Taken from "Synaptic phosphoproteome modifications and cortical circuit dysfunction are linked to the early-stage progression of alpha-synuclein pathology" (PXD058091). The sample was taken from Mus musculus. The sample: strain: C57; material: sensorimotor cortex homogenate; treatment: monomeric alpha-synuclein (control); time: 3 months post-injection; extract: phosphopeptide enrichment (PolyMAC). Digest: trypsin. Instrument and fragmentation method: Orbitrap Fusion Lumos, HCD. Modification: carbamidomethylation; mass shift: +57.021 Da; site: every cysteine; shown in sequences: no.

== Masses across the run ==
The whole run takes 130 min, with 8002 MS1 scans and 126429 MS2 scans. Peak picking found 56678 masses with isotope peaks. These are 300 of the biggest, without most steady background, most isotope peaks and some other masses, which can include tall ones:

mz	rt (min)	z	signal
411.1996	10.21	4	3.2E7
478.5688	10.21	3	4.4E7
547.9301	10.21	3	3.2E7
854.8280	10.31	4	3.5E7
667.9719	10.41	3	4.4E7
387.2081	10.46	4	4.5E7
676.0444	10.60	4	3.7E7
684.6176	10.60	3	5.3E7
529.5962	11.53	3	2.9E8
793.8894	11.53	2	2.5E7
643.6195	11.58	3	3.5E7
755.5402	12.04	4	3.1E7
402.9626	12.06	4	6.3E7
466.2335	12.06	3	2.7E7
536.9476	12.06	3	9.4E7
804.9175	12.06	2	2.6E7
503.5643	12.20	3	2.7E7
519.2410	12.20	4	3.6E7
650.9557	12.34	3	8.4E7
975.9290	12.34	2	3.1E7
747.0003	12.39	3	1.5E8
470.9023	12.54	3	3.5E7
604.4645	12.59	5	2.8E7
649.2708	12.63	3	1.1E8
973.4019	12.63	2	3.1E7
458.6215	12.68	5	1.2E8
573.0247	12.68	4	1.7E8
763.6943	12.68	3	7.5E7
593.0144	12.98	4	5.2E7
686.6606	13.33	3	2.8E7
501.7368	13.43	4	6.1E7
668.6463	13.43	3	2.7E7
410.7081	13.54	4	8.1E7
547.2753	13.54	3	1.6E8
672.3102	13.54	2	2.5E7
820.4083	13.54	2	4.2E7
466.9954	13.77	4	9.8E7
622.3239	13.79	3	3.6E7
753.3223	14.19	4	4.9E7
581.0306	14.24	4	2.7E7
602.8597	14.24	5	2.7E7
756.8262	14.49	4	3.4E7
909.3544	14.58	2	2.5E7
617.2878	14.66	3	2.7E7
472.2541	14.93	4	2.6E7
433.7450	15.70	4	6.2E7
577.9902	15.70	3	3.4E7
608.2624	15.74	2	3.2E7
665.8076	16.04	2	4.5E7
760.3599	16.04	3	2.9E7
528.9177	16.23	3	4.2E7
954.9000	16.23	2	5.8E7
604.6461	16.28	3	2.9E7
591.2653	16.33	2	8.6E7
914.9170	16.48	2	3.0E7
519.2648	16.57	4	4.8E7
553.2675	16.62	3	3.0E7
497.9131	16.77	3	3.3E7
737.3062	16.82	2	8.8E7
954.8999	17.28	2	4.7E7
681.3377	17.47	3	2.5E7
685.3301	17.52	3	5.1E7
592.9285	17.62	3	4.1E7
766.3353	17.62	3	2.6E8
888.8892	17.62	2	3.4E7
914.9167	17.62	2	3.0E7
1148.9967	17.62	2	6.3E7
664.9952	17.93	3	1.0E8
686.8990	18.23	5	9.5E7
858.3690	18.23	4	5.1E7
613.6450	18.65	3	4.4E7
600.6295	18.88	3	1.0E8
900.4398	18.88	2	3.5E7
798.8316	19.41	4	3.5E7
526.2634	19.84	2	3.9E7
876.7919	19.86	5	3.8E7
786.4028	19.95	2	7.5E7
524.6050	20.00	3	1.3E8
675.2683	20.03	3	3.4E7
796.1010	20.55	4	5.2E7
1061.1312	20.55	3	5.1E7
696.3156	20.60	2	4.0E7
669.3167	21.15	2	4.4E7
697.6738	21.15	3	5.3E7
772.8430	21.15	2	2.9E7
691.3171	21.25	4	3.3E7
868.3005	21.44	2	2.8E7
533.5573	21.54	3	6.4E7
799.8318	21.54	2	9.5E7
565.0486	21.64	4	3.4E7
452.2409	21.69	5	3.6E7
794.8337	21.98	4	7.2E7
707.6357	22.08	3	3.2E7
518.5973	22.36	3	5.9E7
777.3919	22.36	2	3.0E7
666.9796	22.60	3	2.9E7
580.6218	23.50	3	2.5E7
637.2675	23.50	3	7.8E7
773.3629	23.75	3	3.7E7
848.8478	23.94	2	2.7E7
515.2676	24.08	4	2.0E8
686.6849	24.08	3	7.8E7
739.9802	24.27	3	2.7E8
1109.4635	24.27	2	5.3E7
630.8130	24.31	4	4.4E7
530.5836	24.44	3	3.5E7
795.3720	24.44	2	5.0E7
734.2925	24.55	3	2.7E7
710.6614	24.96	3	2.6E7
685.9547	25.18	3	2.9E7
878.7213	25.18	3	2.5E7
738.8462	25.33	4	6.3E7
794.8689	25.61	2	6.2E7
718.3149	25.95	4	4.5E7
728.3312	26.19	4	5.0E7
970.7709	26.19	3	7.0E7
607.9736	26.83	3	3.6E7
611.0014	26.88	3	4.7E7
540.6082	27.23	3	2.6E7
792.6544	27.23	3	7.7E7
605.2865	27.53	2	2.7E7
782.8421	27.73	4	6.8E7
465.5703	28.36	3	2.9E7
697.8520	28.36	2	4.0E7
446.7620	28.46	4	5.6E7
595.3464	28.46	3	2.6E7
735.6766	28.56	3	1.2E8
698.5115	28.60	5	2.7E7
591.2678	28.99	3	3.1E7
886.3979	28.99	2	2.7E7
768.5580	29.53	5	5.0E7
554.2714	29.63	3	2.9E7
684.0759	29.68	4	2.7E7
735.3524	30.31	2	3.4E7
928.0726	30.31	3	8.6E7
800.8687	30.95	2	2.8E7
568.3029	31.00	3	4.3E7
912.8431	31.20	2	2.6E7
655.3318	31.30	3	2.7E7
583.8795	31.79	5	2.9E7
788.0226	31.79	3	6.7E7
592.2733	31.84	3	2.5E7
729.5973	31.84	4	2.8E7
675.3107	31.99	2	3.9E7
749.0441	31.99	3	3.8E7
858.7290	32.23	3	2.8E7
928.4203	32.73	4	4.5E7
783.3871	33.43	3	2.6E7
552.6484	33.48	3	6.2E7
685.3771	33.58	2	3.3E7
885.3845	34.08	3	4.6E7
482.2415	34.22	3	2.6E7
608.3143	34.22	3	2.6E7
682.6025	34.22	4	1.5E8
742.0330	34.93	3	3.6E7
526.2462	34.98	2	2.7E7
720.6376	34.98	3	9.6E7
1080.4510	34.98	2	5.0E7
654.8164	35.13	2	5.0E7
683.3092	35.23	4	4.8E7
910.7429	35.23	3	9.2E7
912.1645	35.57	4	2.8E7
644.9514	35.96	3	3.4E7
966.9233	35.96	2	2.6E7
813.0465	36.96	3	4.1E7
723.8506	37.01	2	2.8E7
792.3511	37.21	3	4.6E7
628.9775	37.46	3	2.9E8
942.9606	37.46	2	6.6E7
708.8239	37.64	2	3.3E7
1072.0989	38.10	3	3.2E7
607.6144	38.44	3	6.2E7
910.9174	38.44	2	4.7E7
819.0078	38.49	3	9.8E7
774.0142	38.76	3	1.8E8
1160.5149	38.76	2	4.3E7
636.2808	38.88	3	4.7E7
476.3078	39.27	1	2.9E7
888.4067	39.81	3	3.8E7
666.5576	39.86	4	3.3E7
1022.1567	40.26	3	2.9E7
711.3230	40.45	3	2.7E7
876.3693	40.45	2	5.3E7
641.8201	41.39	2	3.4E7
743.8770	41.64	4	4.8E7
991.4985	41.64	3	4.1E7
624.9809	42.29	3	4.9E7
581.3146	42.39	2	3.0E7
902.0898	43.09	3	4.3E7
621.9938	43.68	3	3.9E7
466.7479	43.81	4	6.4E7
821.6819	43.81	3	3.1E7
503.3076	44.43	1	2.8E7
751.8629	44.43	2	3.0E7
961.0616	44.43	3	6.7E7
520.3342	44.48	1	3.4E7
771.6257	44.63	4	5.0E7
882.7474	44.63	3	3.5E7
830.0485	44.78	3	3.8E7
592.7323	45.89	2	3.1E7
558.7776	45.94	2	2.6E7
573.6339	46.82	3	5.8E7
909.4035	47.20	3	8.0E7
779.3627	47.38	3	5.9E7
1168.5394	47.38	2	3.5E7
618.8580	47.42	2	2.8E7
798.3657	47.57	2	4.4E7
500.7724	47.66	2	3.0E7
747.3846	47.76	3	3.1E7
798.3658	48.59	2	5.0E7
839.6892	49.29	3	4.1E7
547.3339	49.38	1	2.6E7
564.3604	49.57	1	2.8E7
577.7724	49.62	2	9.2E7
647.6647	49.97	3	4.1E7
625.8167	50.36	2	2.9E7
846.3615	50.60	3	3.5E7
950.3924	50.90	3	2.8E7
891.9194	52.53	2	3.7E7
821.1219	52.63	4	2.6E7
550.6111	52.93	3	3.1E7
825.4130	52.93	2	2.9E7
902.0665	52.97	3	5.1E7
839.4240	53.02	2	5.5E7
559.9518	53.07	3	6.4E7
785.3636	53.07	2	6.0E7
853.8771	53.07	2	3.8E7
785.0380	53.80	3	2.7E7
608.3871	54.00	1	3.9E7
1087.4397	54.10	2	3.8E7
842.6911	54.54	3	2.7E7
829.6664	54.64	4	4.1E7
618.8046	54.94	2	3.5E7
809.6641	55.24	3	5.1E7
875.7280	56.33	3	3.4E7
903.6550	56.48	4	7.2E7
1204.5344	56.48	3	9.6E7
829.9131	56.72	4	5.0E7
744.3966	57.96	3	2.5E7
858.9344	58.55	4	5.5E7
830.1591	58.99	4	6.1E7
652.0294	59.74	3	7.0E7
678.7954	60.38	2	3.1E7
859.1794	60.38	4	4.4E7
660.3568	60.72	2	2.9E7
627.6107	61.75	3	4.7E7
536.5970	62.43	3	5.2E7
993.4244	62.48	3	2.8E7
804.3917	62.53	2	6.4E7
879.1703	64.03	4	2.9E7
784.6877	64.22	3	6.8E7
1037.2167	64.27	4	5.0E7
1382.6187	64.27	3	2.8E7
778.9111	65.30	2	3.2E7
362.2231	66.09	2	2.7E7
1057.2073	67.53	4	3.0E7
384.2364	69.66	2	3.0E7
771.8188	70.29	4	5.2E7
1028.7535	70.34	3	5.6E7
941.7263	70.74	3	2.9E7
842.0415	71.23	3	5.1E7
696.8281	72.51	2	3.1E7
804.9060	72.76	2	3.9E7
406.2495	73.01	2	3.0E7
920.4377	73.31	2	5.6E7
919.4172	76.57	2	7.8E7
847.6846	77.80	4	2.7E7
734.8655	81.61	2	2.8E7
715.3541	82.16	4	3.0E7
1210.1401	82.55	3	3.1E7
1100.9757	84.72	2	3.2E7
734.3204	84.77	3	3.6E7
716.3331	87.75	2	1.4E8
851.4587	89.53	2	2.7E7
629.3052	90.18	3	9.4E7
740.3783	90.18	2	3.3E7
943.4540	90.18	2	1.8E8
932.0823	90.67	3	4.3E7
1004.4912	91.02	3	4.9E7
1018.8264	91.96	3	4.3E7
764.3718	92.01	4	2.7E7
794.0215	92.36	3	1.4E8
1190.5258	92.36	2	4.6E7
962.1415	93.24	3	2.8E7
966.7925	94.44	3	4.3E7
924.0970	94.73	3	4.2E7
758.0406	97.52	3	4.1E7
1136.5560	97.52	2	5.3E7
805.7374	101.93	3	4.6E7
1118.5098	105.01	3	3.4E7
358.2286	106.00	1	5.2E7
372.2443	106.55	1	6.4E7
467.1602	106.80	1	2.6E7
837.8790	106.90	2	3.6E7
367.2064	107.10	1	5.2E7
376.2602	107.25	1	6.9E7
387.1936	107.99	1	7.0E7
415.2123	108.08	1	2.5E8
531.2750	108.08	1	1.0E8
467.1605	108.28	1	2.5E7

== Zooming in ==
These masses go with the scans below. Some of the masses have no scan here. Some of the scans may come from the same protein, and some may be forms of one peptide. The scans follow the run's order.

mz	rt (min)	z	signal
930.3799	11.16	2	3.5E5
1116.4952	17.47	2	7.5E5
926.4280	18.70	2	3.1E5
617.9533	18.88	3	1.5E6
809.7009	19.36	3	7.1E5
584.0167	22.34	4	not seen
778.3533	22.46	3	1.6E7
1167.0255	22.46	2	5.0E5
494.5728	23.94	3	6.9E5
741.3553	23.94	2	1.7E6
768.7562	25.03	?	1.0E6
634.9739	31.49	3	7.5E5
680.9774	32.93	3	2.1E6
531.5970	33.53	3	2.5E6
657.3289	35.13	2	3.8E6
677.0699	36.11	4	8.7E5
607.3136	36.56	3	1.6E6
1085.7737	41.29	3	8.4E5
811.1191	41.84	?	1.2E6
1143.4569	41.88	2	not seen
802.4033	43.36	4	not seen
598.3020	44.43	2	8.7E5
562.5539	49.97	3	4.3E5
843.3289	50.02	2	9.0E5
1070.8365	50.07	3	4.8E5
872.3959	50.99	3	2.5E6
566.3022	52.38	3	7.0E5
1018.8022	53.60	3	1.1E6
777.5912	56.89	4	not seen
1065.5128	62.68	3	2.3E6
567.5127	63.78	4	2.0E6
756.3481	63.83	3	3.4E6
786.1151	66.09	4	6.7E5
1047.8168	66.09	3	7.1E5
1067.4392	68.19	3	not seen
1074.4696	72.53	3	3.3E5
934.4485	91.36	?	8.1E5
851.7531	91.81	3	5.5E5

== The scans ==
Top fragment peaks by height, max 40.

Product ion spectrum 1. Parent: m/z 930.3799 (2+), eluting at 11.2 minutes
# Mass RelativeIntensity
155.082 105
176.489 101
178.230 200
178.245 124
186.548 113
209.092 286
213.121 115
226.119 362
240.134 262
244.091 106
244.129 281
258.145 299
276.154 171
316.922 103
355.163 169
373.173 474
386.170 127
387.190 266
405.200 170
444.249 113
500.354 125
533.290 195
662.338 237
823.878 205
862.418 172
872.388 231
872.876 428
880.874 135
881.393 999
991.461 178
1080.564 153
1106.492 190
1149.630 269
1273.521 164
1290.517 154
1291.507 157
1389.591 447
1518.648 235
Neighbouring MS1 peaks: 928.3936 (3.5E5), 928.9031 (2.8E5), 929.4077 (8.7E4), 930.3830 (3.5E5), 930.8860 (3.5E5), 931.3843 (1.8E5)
Suggested sequence: DKEVS[Phospho]DDEAEEKEEK
Estimated probability: 99%
Matched peaks: y2 at 276.154, y3 at 405.200, y4 at 533.290, y5 at 662.338, y7 at 862.418, y8 at 991.461, y9 at 1106.492, y14++ at 872.876, b2 at 244.129, b3 at 373.173, y2-H2O at 258.145, y3-H2O at 387.190, y12-H3PO4 at 1389.591, y13-H3PO4 at 1518.648, y14-H3PO4++ at 823.878, b2-H2O at 226.119, b3-H2O at 355.163, parent-H3PO4++ at 881.393

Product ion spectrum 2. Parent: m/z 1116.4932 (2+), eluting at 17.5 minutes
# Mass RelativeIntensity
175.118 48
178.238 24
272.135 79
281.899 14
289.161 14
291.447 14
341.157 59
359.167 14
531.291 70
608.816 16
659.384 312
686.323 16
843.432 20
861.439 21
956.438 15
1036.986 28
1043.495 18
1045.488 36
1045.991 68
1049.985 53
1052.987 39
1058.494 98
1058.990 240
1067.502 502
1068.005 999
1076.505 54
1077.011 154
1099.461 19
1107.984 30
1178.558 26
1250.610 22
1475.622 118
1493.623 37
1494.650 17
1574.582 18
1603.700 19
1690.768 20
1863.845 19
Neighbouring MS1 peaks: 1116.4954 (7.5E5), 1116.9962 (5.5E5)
Suggested sequence: RDSS[Phospho]ESQLASTESDKPTTGR
Estimated probability: 40%
Lower-ranked matches: RDSSES[Phospho]QLASTESDKPTTGR [35%]; RDS[Phospho]SESQLASTESDKPTTGR [10%]
Matched peaks (best match): y1 at 175.118, y5 at 531.291, y6 at 659.384, y8 at 861.439, y11 at 1178.558, b2 at 272.135, b3 at 359.167, y8-H2O at 843.432, b3-H2O at 341.157, b9-H3PO4 at 956.438, b14-H3PO4 at 1475.622, b15-H3PO4 at 1603.700, parent-H3PO4++ at 1067.502, parent-NH3++ at 1107.984, parent-H3PO4++ 13C at 1068.005

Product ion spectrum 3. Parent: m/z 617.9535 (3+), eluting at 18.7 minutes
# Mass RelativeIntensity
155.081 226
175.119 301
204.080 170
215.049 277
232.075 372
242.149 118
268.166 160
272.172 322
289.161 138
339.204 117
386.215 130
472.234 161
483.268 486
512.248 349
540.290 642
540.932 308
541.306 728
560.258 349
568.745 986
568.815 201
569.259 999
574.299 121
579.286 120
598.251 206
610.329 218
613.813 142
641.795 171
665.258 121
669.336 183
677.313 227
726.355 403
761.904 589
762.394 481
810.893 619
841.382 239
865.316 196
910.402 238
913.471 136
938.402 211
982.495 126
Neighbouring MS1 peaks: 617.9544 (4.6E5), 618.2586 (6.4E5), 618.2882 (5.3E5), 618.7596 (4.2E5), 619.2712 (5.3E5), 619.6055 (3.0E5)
Suggested sequence: ACPGLAGSASGSKS[Phospho]PPATR
Estimated probability: 80%
Matched peaks: y1 at 175.119, y5 at 541.306, y13++ at 641.795, y14++ at 677.313, y17++ at 810.893, y17+++ at 540.932, b2 at 232.075, y6-H3PO4 at 610.329, y17-H3PO4++ at 761.904, a2 at 204.080, internal GLA at 242.149, internal PGL at 268.166, internal PGLA at 339.204

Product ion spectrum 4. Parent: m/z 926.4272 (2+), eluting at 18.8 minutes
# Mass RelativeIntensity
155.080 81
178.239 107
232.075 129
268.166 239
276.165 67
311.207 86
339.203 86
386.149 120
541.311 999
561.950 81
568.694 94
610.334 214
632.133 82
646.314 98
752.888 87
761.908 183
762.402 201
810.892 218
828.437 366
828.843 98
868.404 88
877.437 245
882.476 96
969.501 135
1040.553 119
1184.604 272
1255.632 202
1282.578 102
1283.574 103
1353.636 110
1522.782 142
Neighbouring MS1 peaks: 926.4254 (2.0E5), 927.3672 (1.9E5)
Suggested sequence: ACPGLAGSASGSKS[Phospho]PPATR
Estimated probability: 95%
Matched peaks: y2 at 276.165, y5 at 541.311, y13 at 1282.578, y17++ at 810.892, b2 at 232.075, b4 at 386.149, y6-H3PO4 at 610.334, y9-H3PO4 at 882.476, y11-H3PO4 at 1040.553, y13-H3PO4 at 1184.604, y14-H3PO4 at 1255.632, y17-H3PO4++ at 761.908, parent-H3PO4++ at 877.437, internal PG at 155.080, internal PGL at 268.166, internal PGLA at 339.203, y13 13C at 1283.574

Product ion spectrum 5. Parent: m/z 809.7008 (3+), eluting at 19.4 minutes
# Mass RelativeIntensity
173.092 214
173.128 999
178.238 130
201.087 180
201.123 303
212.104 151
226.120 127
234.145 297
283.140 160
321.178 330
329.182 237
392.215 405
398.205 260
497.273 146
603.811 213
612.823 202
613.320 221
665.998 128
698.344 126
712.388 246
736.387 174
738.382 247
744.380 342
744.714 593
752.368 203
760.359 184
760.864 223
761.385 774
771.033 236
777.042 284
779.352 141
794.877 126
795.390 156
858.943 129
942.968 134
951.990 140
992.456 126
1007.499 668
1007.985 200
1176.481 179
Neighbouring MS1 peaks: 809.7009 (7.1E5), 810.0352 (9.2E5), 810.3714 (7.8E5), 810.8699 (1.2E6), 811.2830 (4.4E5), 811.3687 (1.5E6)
Suggested sequence: SIQS[Phospho]VKTSRDAS[Phospho]PSSSSAVASSK
Estimated probability: 55%
Lower-ranked matches: SIQSVKTS[Phospho]RDAS[Phospho]PSSSSAVASSK [15%]; SIQSVKT[Phospho]SRDAS[Phospho]PSSSSAVASSK [5%]; SIQS[Phospho]VKTS[Phospho]RDASPSSSSAVASSK [5%]
Matched peaks (best match): y2 at 234.145, y3 at 321.178, y4 at 392.215, y8 at 736.387, y11 at 1007.499, b2 at 201.123, b3 at 329.182, b4-H3PO4 at 398.205, b5-H3PO4 at 497.273, a2 at 173.128, parent-H3PO4+++ at 777.042

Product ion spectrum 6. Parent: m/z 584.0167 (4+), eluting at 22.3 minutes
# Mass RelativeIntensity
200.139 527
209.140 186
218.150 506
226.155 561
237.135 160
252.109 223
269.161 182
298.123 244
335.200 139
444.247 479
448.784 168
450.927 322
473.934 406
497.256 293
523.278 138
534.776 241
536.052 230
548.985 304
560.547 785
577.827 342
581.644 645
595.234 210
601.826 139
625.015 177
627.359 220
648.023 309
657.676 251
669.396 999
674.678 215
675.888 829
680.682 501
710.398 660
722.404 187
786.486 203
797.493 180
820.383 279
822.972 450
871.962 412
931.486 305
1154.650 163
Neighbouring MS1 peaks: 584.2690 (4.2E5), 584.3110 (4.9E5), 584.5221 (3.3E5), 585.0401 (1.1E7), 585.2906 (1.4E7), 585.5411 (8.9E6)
Suggested sequence: NHPGSDTS[Phospho]PEAEASSGGGGVALKK
Estimated probability: 30%
Lower-ranked matches: NHPGS[Phospho]DTSPEAEASSGGGGVALKK [10%]; NHPGSDT[Phospho]SPEAEASSGGGGVALKK [5%]; NHPGSDTSPEAEAS[Phospho]SGGGGVALKK [5%]
Matched peaks (best match): y9 at 786.486, b2 at 252.109

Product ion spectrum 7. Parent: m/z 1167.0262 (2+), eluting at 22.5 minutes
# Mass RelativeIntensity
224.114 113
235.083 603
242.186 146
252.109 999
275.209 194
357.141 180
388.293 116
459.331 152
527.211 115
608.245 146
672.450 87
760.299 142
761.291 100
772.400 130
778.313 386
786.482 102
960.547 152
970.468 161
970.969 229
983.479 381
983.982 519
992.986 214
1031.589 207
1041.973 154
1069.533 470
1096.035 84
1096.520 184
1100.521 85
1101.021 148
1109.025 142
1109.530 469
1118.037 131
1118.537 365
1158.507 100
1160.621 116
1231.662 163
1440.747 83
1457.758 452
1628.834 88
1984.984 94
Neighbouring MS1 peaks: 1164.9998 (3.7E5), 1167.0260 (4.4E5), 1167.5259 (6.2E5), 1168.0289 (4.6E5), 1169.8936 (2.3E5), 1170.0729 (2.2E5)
Suggested sequence: NHPGSDTS[Phospho]PEAEASSGGGGVALKK
Estimated probability: 90%
Lower-ranked matches: NHPGSDT[Phospho]SPEAEASSGGGGVALKK [5%]
Matched peaks (best match): y2 at 275.209, y3 at 388.293, y4 at 459.331, y7 at 672.450, y9 at 786.482, y11 at 960.547, y12 at 1031.589, y13 at 1160.621, y14 at 1231.662, y16 at 1457.758, b2 at 252.109, b6 at 608.245, y16-NH3 at 1440.747, b2-NH3 at 235.083, b8-H3PO4 at 778.313, a2 at 224.114, parent-H3PO4++ at 1118.037, parent-NH3++ at 1158.507, internal LK at 242.186, internal PGSD at 357.141

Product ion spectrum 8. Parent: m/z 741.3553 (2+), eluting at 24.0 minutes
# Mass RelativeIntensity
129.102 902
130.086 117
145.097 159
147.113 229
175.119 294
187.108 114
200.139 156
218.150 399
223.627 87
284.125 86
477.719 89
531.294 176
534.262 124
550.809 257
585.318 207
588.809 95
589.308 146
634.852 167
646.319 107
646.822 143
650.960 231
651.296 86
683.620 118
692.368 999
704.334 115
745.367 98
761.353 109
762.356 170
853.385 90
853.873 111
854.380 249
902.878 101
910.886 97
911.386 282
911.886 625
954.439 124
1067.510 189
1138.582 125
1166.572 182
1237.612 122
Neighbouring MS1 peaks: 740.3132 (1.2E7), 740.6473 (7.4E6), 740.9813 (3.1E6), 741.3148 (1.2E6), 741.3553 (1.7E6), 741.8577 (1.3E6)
Suggested sequence: DVS[Phospho]PTSRDNLVAK
Estimated probability: 98%
Matched peaks: y1 at 147.113, y2 at 218.150, y10++ at 550.809, y1-H2O at 129.102, y1-NH3 at 130.086, y2-H2O at 200.139, y11-H3PO4++ at 585.318, y12-H3PO4++ at 634.852, b3-H3PO4 at 284.125, b9-H3PO4 at 954.439, b9-H3PO4++ at 477.719, b10-H3PO4 at 1067.510, b10-H3PO4++ at 534.262, b11-H3PO4 at 1166.572, b12-H3PO4 at 1237.612, a2 at 187.108, parent-H3PO4++ at 692.368

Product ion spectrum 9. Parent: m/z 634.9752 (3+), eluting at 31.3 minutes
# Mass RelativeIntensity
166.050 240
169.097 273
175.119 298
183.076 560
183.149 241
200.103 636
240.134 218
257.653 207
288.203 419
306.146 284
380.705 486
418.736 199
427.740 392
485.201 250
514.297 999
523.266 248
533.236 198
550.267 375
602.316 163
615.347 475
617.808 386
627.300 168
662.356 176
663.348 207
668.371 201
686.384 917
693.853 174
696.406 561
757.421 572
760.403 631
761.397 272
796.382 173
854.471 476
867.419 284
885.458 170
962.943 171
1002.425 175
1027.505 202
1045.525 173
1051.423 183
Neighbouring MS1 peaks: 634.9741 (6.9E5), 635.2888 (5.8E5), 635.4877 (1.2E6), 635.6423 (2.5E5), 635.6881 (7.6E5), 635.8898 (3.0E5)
Suggested sequence: AAYLKDGS[Phospho]KEPIVEM[Oxidation]R
Estimated probability: 90%
Matched peaks: y1 at 175.119, y4 at 550.267, y5 at 663.348, y6 at 760.403, y6++ at 380.705, b3 at 306.146, b6 at 662.356, y4-NH3 at 533.236, y6-CH4SO at 696.406, y12-H3PO4++ at 693.853, b10-H3PO4 at 1045.525, b10-H3PO4++ at 523.266, parent-H3PO4+++ at 602.316

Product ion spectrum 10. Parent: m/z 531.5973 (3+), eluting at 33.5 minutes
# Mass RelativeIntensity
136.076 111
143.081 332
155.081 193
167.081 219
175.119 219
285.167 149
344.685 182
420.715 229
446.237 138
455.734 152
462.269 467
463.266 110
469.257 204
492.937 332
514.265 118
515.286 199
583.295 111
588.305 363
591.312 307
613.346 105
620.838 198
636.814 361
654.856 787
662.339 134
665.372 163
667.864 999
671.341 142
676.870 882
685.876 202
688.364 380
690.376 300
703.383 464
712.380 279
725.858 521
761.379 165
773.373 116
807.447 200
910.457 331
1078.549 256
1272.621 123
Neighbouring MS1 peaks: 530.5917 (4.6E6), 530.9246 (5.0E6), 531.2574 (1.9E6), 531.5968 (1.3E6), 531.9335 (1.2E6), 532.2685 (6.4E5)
Suggested sequence: AAGARPLTS[Phospho]PESLSR
Estimated probability: 45%
Lower-ranked matches: AAGARPLT[Phospho]SPESLSR [45%]
Matched peaks (best match): y1 at 175.119, y4 at 462.269, y5 at 591.312, y6 at 688.364, y6++ at 344.685, y13++ at 725.858, y14++ at 761.379, b2 at 143.081, y6-NH3 at 671.341, y13-H3PO4++ at 676.870, y14-H3PO4++ at 712.380, b9-H3PO4 at 807.447, internal GAR at 285.167

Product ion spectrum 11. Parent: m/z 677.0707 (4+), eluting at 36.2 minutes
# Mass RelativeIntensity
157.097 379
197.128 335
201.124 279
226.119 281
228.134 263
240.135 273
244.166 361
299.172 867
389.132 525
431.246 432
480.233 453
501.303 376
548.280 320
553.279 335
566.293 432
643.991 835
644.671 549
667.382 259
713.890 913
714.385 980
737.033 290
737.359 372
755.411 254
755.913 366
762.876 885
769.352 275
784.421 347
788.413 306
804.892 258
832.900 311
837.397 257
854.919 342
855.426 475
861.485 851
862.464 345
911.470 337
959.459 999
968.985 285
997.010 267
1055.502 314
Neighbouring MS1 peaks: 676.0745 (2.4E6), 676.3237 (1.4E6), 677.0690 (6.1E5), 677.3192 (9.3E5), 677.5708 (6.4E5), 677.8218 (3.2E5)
Suggested sequence: AAVGVTGNDITT[Phospho]PPNKEPPPS[Phospho]PEKK selected as M+1
Estimated probability: 75%
Lower-ranked matches: AAVGVTGNDIT[Phospho]TPPNKEPPPS[Phospho]PEKK selected as M+1 [15%]
Matched peaks (best match): y4 at 501.303, y8 at 959.459, y8++ at 480.233, y13++ at 762.876, b4 at 299.172, y6-H3PO4 at 667.382, y8-H3PO4 at 861.485, y8-H3PO4++ at 431.246, y13-H3PO4++ at 713.890, y15-H3PO4++ at 854.919, internal AVG at 228.134, internal PPNKE at 566.293, y13-H3PO4++ 13C at 714.385, y15-H3PO4++ 13C at 855.426

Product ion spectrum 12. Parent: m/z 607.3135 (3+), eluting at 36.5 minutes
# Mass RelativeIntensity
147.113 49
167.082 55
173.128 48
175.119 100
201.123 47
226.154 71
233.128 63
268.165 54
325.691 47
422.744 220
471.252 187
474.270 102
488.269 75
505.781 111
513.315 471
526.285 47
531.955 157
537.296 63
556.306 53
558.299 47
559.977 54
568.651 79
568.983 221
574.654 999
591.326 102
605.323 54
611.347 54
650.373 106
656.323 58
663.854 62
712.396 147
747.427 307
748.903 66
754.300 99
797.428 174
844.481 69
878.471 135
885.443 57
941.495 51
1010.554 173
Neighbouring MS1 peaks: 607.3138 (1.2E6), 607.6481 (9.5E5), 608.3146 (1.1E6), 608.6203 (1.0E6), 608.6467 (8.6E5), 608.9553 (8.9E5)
Suggested sequence: KPGLSQTPS[Phospho]PPHPQLR
Estimated probability: 99%
Matched peaks: y1 at 175.119, y4 at 513.315, y5 at 650.373, y5++ at 325.691, y6 at 747.427, y7 at 844.481, y7++ at 422.744, b2 at 226.154, b6 at 611.347, b7 at 712.396, y9-H3PO4 at 1010.554, y9-H3PO4++ at 505.781, y10-H3PO4++ at 556.306, y12-H3PO4++ at 663.854, y14-H3PO4++ at 748.903, y15-H3PO4++ at 797.428, b9-H3PO4 at 878.471, b10-H3PO4++ at 488.269, b12-H3PO4++ at 605.323, parent-H3PO4+++ at 574.654, internal LS-CO at 173.128, internal LS at 201.123, internal PGL at 268.165

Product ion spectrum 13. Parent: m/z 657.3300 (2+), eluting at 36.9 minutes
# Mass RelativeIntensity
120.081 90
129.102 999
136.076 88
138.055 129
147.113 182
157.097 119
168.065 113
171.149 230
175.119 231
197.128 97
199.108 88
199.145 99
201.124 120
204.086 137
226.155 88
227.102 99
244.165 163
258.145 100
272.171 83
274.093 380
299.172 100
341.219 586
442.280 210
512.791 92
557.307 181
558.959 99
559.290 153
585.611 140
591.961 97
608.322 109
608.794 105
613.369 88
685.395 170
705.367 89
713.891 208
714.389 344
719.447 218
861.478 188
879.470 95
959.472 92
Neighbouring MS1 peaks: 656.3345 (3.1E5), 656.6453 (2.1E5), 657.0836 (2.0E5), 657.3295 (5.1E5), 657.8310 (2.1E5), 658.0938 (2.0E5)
Suggested sequence: VVDNS[Phospho]PPALPPK
Estimated probability: 90%
Matched peaks: y1 at 147.113, y2 at 244.165, y3 at 341.219, y7 at 719.447, b2 at 199.145, y1-H2O at 129.102, y2-H2O at 226.155, a2 at 171.149

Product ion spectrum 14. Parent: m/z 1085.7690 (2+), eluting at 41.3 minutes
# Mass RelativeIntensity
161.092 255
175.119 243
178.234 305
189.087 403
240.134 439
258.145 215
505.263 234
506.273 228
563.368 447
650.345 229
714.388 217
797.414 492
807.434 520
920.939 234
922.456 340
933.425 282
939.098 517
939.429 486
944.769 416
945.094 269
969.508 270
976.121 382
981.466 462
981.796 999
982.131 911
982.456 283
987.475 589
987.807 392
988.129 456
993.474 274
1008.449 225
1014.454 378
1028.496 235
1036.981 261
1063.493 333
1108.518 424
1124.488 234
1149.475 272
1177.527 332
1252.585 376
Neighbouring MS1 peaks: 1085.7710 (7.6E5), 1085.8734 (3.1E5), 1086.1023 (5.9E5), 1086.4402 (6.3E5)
Suggested sequence: no reliable match

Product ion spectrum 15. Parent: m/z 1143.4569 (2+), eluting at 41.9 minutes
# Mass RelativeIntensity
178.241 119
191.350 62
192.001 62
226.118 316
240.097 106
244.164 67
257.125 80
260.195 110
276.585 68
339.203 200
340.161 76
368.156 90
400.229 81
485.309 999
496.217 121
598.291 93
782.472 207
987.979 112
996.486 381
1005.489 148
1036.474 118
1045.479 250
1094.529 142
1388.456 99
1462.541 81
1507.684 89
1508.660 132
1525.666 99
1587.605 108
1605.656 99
Suggested sequence: KRDS[Phospho]ESES[Phospho]DET[Phospho]PTVPQLK
Estimated probability: 30%
Lower-ranked matches: KRDS[Phospho]ES[Phospho]ESDET[Phospho]PTVPQLK [25%]; KRDSES[Phospho]ES[Phospho]DET[Phospho]PTVPQLK [15%]; KRDS[Phospho]ES[Phospho]ES[Phospho]DETPTVPQLK [10%]
Matched peaks (best match): y2 at 260.195, y4 at 485.309, y7 at 782.472, b3 at 400.229, b5-H3PO4 at 598.291, internal PQL at 339.203

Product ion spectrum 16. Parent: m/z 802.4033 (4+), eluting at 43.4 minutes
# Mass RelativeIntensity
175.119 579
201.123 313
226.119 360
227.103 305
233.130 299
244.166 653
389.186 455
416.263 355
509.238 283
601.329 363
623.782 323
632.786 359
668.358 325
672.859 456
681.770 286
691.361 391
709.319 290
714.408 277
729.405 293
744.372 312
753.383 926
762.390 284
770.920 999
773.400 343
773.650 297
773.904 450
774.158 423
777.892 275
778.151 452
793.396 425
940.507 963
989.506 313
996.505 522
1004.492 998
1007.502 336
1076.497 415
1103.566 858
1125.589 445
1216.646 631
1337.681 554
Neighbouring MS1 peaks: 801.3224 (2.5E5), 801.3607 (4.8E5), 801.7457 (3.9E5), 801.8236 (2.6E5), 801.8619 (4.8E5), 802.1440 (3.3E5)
Suggested sequence: QGRPSPTS[Phospho]PVKPSSPASKPDGQPELPLTDR
Estimated probability: 45%
Lower-ranked matches: QGRPS[Phospho]PTSPVKPSSPASKPDGQPELPLTDR [35%]; QGRPSPT[Phospho]SPVKPSSPASKPDGQPELPLTDR [5%]
Matched peaks (best match): y1 at 175.119, y5 at 601.329, y6 at 714.408, y8 at 940.507, y10 at 1125.589, y19++ at 996.505, b8-H3PO4 at 793.396, b10-H3PO4 at 989.506

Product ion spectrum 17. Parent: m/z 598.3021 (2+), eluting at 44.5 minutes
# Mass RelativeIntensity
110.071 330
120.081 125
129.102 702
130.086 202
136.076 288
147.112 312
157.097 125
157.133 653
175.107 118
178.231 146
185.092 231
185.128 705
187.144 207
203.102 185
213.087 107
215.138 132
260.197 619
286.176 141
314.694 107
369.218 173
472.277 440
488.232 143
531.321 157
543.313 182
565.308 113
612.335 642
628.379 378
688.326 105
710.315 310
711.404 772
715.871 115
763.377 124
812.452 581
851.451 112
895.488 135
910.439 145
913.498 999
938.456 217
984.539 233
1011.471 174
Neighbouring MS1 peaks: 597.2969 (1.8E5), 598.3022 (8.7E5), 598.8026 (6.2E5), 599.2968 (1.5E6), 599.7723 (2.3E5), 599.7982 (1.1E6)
Suggested sequence: LATTVS[Phospho]APDLK
Estimated probability: 99%
Matched peaks: y1 at 147.112, y2 at 260.197, y4 at 472.277, y5 at 543.313, y6 at 710.315, y8 at 910.439, y9 at 1011.471, b2 at 185.128, b3 at 286.176, y1-H2O at 129.102, y1-NH3 at 130.086, y6-H3PO4 at 612.335, y7-H3PO4 at 711.404, y8-H3PO4 at 812.452, y9-H3PO4 at 913.498, y10-H3PO4 at 984.539, b4-H2O at 369.218, a2 at 157.133, internal TT-CO at 175.107, internal PD-CO at 185.092, internal TT at 203.102, internal PD at 213.087

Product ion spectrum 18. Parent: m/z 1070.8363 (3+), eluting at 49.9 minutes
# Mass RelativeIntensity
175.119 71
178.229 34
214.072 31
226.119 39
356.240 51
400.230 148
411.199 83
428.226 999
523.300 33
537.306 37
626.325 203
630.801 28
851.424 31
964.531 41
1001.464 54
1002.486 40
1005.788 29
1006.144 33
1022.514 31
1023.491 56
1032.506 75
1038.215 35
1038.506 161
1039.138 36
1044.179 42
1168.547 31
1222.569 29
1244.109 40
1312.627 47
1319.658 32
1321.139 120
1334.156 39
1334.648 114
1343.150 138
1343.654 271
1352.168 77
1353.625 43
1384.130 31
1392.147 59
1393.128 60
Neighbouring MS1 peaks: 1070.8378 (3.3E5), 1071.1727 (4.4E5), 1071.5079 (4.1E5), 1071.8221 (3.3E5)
Suggested sequence: RVGDPPQTLPEEPMEVQGAERTS[Phospho]PEPQR
Estimated probability: 85%
Lower-ranked matches: RVGDPPQTLPEEPMEVQGAERT[Phospho]SPEPQR [5%]
Matched peaks (best match): y1 at 175.119, y3 at 400.230, y5 at 626.325, y24++ at 1392.147, b4 at 428.226, b9 at 964.531, b12 at 1319.658, y24-H3PO4++ at 1343.150, b4-NH3 at 411.199, b23-H3PO4++ at 1244.109, internal PQ at 226.119, internal PPQTL at 537.306, y24-H3PO4++ 13C at 1343.654

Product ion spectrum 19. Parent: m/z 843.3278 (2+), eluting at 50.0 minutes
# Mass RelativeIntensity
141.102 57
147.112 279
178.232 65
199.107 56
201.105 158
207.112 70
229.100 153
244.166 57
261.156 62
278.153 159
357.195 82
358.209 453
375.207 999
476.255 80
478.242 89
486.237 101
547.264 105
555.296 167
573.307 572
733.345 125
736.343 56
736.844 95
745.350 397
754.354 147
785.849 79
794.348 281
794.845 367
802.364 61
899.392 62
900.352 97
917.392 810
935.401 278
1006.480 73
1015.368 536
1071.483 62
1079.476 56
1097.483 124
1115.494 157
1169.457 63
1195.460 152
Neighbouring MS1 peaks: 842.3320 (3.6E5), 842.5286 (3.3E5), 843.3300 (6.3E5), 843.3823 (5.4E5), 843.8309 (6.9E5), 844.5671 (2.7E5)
Suggested sequence: SFSRS[Phospho]WS[Phospho]DPTPMK
Estimated probability: 85%
Lower-ranked matches: S[Phospho]FSRSWS[Phospho]DPTPMK [10%]
Matched peaks (best match): y1 at 147.112, y2 at 278.153, y3 at 375.207, y4 at 476.255, y5 at 573.307, b4 at 478.242, y3-H2O at 357.195, y5-H2O at 555.296, b5-H3PO4 at 547.264, b6-H3PO4 at 733.345, b8-H3PO4 at 1015.368, a2 at 207.112, internal PT at 199.107, internal PM-CO at 201.105, internal PM at 229.100

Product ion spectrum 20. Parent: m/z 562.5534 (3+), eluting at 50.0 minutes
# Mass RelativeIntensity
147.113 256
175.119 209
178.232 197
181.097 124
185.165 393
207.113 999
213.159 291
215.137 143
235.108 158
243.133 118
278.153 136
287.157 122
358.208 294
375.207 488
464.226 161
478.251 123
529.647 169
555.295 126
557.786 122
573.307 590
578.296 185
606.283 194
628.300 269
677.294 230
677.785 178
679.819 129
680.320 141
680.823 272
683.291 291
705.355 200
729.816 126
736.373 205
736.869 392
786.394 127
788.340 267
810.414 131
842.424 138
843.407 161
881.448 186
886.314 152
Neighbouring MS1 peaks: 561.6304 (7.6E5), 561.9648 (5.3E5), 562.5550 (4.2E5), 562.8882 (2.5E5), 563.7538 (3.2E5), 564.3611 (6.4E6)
Suggested sequence: SFSRS[Phospho]WS[Phospho]DPTPMK
Estimated probability: 40%
Lower-ranked matches: SFS[Phospho]RSWS[Phospho]DPTPMK [30%]; SFS[Phospho]RS[Phospho]WSDPTPMK [10%]
Matched peaks (best match): y1 at 147.113, y2 at 278.153, y3 at 375.207, y5 at 573.307, y5++ at 287.157, b2 at 235.108, y5-H2O at 555.295, y11-H3PO4++ at 677.294, a2 at 207.113

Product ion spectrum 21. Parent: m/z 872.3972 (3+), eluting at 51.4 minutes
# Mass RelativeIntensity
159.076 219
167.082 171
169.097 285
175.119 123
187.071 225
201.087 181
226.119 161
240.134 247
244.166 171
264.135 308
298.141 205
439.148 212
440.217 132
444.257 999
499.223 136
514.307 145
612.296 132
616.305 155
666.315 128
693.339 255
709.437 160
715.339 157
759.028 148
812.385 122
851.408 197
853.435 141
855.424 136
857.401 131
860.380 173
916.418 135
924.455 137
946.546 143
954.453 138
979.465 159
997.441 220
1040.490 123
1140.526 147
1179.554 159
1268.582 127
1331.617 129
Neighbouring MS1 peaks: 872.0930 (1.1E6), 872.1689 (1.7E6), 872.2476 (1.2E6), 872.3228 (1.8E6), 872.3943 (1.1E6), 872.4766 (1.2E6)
Suggested sequence: SPAFGGPGRPSEQPSPCQEGSQGGSR selected as M+1
Estimated probability: 40%
Matched peaks: y1 at 175.119, b10 at 924.455, b12 at 1140.526, b13 at 1268.582, b2-H2O at 167.082, b6-H2O at 499.223

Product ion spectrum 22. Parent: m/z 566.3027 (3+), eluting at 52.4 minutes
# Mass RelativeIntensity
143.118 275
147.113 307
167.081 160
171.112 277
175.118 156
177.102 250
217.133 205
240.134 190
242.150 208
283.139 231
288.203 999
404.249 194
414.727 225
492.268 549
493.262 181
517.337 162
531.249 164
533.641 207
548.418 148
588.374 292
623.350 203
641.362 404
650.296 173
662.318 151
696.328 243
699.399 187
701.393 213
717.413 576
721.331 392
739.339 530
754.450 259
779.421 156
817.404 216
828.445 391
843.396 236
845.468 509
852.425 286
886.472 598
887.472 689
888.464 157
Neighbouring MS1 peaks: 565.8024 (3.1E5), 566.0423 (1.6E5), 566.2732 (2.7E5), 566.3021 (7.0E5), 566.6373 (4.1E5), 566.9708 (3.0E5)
Suggested sequence: KIS[Phospho]GTTALQEALKEK
Estimated probability: 65%
Lower-ranked matches: KISGT[Phospho]TALQEALKEK [30%]
Matched peaks (best match): y1 at 147.113, y3 at 404.249, y4 at 517.337, y5 at 588.374, y6 at 717.413, y7 at 845.468, b7 at 739.339, b8 at 852.425, y6-H2O at 699.399, y7-NH3 at 828.445, y7-NH3++ at 414.727, b6-H2O at 650.296, b7-H3PO4 at 641.362, b7-H2O at 721.331, b8-H3PO4 at 754.450, parent-H3PO4+++ at 533.641, internal LQ at 242.150

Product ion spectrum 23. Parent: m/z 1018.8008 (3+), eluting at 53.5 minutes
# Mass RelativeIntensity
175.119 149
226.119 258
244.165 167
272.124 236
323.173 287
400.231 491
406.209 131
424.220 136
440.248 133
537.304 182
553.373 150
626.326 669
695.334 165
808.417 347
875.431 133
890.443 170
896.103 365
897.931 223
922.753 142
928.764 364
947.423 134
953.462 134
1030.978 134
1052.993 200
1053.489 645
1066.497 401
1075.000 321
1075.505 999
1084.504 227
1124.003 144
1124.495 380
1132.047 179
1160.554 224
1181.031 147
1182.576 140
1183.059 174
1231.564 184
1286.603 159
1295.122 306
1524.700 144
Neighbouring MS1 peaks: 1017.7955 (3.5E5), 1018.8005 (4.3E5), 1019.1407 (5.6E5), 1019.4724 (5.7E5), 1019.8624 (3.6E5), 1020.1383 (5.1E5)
Compared with scan 18, this peptide measures about 156.11 Da lighter. Shared peaks include scan 18's y1, y3 and y5. Shifted by that mass: that scan's b4 to 272.124 (b3 here), b9 to 808.417 (b8 here).
Suggested sequence: VGDPPQTLPEEPMEVQGAERTS[Phospho]PEPQR
Estimated probability: 50%
Lower-ranked matches: VGDPPQTLPEEPMEVQGAERT[Phospho]SPEPQR [5%]
Matched peaks (best match): y1 at 175.119, y3 at 400.231, y5 at 626.326, b3 at 272.124, b7 at 695.334, b8 at 808.417, y19-H3PO4++ at 1075.000, internal PPQ at 323.173, internal PPQT at 424.220, internal PQTL at 440.248, internal PPQTL at 537.304

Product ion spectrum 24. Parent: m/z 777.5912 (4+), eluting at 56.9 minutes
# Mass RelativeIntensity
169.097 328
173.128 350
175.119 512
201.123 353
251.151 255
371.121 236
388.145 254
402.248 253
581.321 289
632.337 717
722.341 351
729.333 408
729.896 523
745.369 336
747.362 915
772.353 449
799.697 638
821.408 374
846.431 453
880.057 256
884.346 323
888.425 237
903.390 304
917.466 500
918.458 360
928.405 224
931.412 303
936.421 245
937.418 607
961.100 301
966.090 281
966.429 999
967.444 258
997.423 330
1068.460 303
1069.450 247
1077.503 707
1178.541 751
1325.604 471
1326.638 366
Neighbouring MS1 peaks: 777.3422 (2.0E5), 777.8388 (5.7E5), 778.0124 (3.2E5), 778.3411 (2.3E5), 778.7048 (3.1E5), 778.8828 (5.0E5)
Suggested sequence: ISTAS[Phospho]GDGRHYCYPHFTCAVDTENIR
Estimated probability: 45%
Lower-ranked matches: IST[Phospho]ASGDGRHYCYPHFTCAVDTENIR [25%]; ISTASGDGRHY[Phospho]CYPHFTCAVDTENIR [10%]; ISTASGDGRHYCY[Phospho]PHFTCAVDTENIR [5%]
Matched peaks (best match): y1 at 175.119, y3 at 402.248, y5 at 632.337, y6 at 747.362, y7 at 846.431, y8 at 917.466, y9 at 1077.503, y10 at 1178.541, y11 at 1325.604, b2 at 201.123, a2 at 173.128

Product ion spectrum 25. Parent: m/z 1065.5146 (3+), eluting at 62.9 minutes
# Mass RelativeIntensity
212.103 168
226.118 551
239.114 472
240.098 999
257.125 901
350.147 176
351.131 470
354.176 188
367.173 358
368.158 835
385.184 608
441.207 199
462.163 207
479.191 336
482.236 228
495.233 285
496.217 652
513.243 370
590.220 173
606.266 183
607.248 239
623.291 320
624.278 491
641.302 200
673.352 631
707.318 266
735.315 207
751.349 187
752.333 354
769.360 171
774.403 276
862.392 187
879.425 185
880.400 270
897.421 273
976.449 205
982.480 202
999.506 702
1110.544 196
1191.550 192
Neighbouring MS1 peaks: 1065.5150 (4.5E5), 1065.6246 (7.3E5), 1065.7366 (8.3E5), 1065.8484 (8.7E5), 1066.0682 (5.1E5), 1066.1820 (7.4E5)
Suggested sequence: TEHPM[Oxidation]IGTTNQGQIQTNVTTKQDNVT[Phospho]IK selected as M+1
Estimated probability: 50%
Matched peaks: y6 at 769.360, y6++ at 385.184, y7 at 897.421, b3 at 368.158, y6-H2O at 751.349, y6-NH3 at 752.333, y7-NH3 at 880.400, b3-H2O at 350.147

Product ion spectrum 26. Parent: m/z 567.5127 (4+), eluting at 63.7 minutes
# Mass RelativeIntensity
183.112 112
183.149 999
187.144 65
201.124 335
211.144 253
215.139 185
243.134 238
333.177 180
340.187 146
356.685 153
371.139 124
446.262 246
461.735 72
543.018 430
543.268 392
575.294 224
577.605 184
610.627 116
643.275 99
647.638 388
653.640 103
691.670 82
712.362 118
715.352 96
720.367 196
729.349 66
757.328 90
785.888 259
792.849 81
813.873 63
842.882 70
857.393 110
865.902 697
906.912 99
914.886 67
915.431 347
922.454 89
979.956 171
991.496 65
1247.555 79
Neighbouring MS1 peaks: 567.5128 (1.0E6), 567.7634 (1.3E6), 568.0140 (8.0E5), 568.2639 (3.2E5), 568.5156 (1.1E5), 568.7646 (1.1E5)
Suggested sequence: PIEVCMYREPS[Phospho]LHEIGEK
Estimated probability: 99%
Matched peaks: y3 at 333.177, y4 at 446.262, y6 at 712.362, y6++ at 356.685, y14++ at 914.886, b2 at 211.144, b3 at 340.187, y12-H3PO4++ at 720.367, y13-H3PO4++ at 785.888, y14-H3PO4++ at 865.902, y15-H3PO4++ at 915.431, y16-H3PO4++ at 979.956, b12-H3PO4++ at 729.349, a2 at 183.149, parent-H3PO4++++ at 543.018, internal IE-CO at 215.139, internal IE at 243.134, internal PS[Phospho]LHEI at 757.328, parent-H3PO4++++ 13C at 543.268

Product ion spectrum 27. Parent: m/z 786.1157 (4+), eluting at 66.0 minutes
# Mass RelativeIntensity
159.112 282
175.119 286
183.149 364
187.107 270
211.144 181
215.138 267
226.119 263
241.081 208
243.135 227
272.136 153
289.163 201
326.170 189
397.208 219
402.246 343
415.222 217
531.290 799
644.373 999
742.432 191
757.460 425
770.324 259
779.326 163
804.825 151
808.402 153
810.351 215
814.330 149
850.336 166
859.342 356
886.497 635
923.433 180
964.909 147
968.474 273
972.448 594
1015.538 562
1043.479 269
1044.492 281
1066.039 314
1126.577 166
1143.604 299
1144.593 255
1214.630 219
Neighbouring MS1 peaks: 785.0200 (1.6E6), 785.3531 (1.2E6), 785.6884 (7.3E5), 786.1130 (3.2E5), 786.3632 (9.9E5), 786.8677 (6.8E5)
Suggested sequence: SVVNS[Phospho]PHHSTQSDTCPLAQEEILEINR
Estimated probability: 60%
Lower-ranked matches: SVVNSPHHS[Phospho]TQSDTCPLAQEEILEINR [15%]; SVVNSPHHSTQS[Phospho]DTCPLAQEEILEINR [15%]; SVVNSPHHST[Phospho]QSDTCPLAQEEILEINR [5%]
Matched peaks (best match): y1 at 175.119, y2 at 289.163, y3 at 402.246, y4 at 531.290, y5 at 644.373, y6 at 757.460, y7 at 886.497, y8 at 1015.538, y9 at 1143.604, y10 at 1214.630, b2 at 187.107, b14++ at 779.326, b15++ at 859.342, y2-NH3 at 272.136, y9-NH3 at 1126.577, b14-H2O++ at 770.324, b15-H3PO4++ at 810.351, b15-H2O++ at 850.336, a2 at 159.112, internal PL-CO at 183.149, internal PL at 211.144, internal EI-CO at 215.138, internal EI at 243.135

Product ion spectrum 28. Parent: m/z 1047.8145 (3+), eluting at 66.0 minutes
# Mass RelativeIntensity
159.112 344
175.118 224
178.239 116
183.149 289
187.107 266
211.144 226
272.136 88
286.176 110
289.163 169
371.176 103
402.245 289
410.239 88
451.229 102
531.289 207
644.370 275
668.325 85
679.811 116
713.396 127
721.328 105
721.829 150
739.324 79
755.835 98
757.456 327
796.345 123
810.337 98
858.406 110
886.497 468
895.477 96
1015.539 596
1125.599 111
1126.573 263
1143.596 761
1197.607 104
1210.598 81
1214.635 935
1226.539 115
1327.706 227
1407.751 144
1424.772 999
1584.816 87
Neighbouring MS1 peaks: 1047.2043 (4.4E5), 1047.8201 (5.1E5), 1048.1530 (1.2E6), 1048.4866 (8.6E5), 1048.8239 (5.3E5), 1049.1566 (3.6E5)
Suggested sequence: SVVNS[Phospho]PHHSTQSDTCPLAQEEILEINR
Estimated probability: 45%
Lower-ranked matches: SVVNSPHHS[Phospho]TQSDTCPLAQEEILEINR [20%]; SVVNSPHHSTQS[Phospho]DTCPLAQEEILEINR [20%]; SVVNSPHHST[Phospho]QSDTCPLAQEEILEINR [10%]
Matched peaks (best match): y1 at 175.118, y2 at 289.163, y3 at 402.245, y4 at 531.289, y5 at 644.370, y6 at 757.456, y7 at 886.497, y8 at 1015.539, y9 at 1143.596, y10 at 1214.635, y12 at 1424.772, y13 at 1584.816, b2 at 187.107, b3 at 286.176, y2-NH3 at 272.136, y9-NH3 at 1126.573, y10-NH3 at 1197.607, y12-NH3 at 1407.751, b13-H3PO4++ at 679.811, a2 at 159.112, internal PL-CO at 183.149, internal PL at 211.144, internal CPL at 371.176, internal PLAQ at 410.239, internal PLAQEE at 668.325

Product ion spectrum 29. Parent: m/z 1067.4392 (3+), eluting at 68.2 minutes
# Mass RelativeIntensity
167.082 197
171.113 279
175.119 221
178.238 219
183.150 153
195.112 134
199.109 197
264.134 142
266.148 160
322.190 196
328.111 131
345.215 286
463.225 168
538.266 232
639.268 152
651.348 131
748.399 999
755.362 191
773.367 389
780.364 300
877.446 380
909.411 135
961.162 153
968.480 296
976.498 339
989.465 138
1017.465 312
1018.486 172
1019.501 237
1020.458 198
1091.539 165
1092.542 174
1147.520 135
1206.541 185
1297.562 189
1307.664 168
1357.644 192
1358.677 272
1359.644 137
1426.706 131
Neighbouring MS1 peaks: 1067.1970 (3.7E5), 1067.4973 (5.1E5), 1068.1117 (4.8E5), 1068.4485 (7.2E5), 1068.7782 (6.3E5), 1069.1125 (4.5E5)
Suggested sequence: LGEESKEPPS[Phospho]DEDEEDNDDIEPISEFR
Estimated probability: 85%
Matched peaks: y1 at 175.119, y2 at 322.190, y4 at 538.266, y5 at 651.348, y6 at 748.399, y7 at 877.446, b2 at 171.113, b7 at 773.367, b7-H2O at 755.362

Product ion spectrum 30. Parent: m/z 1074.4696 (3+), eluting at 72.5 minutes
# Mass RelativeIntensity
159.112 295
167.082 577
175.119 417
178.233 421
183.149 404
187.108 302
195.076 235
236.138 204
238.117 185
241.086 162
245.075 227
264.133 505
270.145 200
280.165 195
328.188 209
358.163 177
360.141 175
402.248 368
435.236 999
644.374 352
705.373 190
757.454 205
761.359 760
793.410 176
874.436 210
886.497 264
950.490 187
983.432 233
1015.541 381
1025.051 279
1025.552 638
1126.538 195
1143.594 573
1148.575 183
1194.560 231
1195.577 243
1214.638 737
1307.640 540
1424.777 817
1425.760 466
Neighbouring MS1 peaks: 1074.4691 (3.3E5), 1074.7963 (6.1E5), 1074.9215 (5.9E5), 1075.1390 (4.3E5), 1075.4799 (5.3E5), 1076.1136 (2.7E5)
Suggested sequence: SVVNS[Phospho]PHHS[Phospho]TQSDTCPLAQEEILEINR
Estimated probability: 25%
Lower-ranked matches: SVVNS[Phospho]PHHSTQS[Phospho]DTCPLAQEEILEINR [20%]; SVVNS[Phospho]PHHST[Phospho]QSDTCPLAQEEILEINR [10%]; SVVNS[Phospho]PHHSTQSDT[Phospho]CPLAQEEILEINR [10%]
Matched peaks (best match): y1 at 175.119, y3 at 402.248, y5 at 644.374, y6 at 757.454, y7 at 886.497, y8 at 1015.541, y9 at 1143.594, y10 at 1214.638, y12 at 1424.777, b2 at 187.108, y7-NH3++ at 435.236, a2 at 159.112

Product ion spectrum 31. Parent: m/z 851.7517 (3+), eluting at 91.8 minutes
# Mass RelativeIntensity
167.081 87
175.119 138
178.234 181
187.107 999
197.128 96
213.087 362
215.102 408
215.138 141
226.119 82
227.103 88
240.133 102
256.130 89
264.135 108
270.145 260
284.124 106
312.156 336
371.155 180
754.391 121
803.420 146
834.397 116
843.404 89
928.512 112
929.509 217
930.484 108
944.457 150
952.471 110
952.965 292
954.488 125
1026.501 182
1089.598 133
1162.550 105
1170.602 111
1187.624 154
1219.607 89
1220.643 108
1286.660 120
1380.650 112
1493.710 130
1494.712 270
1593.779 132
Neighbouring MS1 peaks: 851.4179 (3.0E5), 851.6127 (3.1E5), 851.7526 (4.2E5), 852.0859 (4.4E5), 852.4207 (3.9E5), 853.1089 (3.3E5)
Suggested sequence: DVSSLFPDVVNCMQTDN[Deamidated]LELKK
Estimated probability: 70%
Lower-ranked matches: DVSSLFPDVVNCMQ[Deamidated]TDNLELKK [15%]
Matched peaks (best match): y9 at 1089.598, y10 at 1220.643, y11 at 1380.650, y12 at 1494.712, y13 at 1593.779, y16++ at 952.965, y17++ at 1026.501, y21++ at 1219.607, b2 at 215.102, y16-NH3++ at 944.457, b3-H2O at 284.124, b4-H2O at 371.155, b8-H2O at 843.404, a2 at 187.107, internal PD at 213.087, internal PDV at 312.156

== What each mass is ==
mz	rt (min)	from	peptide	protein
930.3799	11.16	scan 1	DKEVS[Phospho]DDEAEEKEEK	Hsp90aa1
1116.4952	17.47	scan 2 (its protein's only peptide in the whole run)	RDSS[Phospho]ESQLASTESDKPTTGR (site uncertain)	Ark2n (rests on one peptide)
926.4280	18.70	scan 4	ACPGLAGSASGSKS[Phospho]PPATR	Cic
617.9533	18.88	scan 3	ACPGLAGSASGSKS[Phospho]PPATR (uncertain)	Cic, if the peptide is right
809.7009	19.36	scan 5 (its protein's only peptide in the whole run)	SIQS[Phospho]VKTSRDAS[Phospho]PSSSSAVASSK (site uncertain)	Pphln1 (rests on one peptide)
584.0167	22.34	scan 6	NHPGSDTS[Phospho]PEAEASSGGGGVALKK (only a guess)	Slc7a8, if the peptide is right
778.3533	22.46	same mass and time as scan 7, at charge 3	NHPGSDTS[Phospho]PEAEASSGGGGVALKK (site uncertain)	Slc7a8
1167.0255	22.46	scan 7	NHPGSDTS[Phospho]PEAEASSGGGGVALKK (site uncertain)	Slc7a8
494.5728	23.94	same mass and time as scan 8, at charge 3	DVS[Phospho]PTSRDNLVAK	Cttnbp2
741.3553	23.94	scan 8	DVS[Phospho]PTSRDNLVAK	Cttnbp2
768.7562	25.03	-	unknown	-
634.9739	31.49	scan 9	AAYLKDGS[Phospho]KEPIVEM[Oxidation]R	Ncam2
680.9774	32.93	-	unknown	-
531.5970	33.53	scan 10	AAGARPLTS[Phospho]PESLSR (site uncertain)	Bag6
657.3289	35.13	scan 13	VVDNS[Phospho]PPALPPK	Rapgef1
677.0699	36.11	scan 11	AAVGVTGNDITT[Phospho]PPNKEPPPS[Phospho]PEKK selected as M+1 (site uncertain)	Map4
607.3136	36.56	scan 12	KPGLSQTPS[Phospho]PPHPQLR	Cttnbp2
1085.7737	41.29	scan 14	unknown	-
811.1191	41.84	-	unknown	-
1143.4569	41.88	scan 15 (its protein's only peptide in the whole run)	KRDS[Phospho]ESES[Phospho]DET[Phospho]PTVPQLK (site uncertain)	Dkc1 (rests on one peptide)
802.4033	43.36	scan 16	QGRPSPTS[Phospho]PVKPSSPASKPDGQPELPLTDR (site uncertain)	Rapgef1
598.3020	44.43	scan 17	LATTVS[Phospho]APDLK	Map4
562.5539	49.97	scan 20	SFSRS[Phospho]WS[Phospho]DPTPMK (site uncertain)	Nsmf
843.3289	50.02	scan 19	SFSRS[Phospho]WS[Phospho]DPTPMK (site uncertain)	Nsmf
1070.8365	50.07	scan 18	RVGDPPQTLPEEPMEVQGAERTS[Phospho]PEPQR (site uncertain)	Bag6
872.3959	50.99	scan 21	SPAFGGPGRPSEQPSPCQEGSQGGSR selected as M+1 (only a guess)	Cic, if the peptide is right
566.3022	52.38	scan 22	KIS[Phospho]GTTALQEALKEK (site uncertain)	Clip2 (or a close relative)
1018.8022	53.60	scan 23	VGDPPQTLPEEPMEVQGAERTS[Phospho]PEPQR (uncertain)	Bag6, if the peptide is right
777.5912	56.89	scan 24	ISTAS[Phospho]GDGRHYCYPHFTCAVDTENIR (site uncertain)	Gnas
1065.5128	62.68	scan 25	TEHPM[Oxidation]IGTTNQGQIQTNVTTKQDNVT[Phospho]IK selected as M+1 (uncertain)	Bltp1, if the peptide is right
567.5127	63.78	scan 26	PIEVCMYREPS[Phospho]LHEIGEK	Fgf12
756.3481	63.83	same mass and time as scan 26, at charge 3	PIEVCMYREPS[Phospho]LHEIGEK	Fgf12
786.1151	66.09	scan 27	SVVNS[Phospho]PHHSTQSDTCPLAQEEILEINR (site uncertain)	Kcnc1
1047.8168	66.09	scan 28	SVVNS[Phospho]PHHSTQSDTCPLAQEEILEINR (site uncertain)	Kcnc1
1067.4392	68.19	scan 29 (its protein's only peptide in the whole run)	LGEESKEPPS[Phospho]DEDEEDNDDIEPISEFR	Clns1a (rests on one peptide)
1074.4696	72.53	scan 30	SVVNS[Phospho]PHHS[Phospho]TQSDTCPLAQEEILEINR (only a guess)	Kcnc1, if the peptide is right
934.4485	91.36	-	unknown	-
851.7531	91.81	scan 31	DVSSLFPDVVNCMQTDN[Deamidated]LELKK (site uncertain)	Ap2b1

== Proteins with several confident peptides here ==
- Scans 8 and 12: 2 peptides of Cortactin-binding protein 2 (Cttnbp2, B9EJA2). These scans cover residues 470-482 and 546-561 of its 1648 residues.
- Scans 10 and 18: 2 peptides of Large proline-rich protein BAG6 (Bag6, Q9Z1R2). These scans cover residues 964-991 and 1095-1109 of its 1154 residues. Scan 23 may belong here too.
- Scans 11 and 17: 2 peptides of Microtubule-associated protein 4 (Map4, P27546). These scans cover residues 647-671 and 896-906 of its 1125 residues.
- Scans 13 and 16: 2 peptides of CRK SH3-binding GNRP (Rapgef1, Q3UHC1). These scans cover residues 226-255 and 293-304 of its 1224 residues.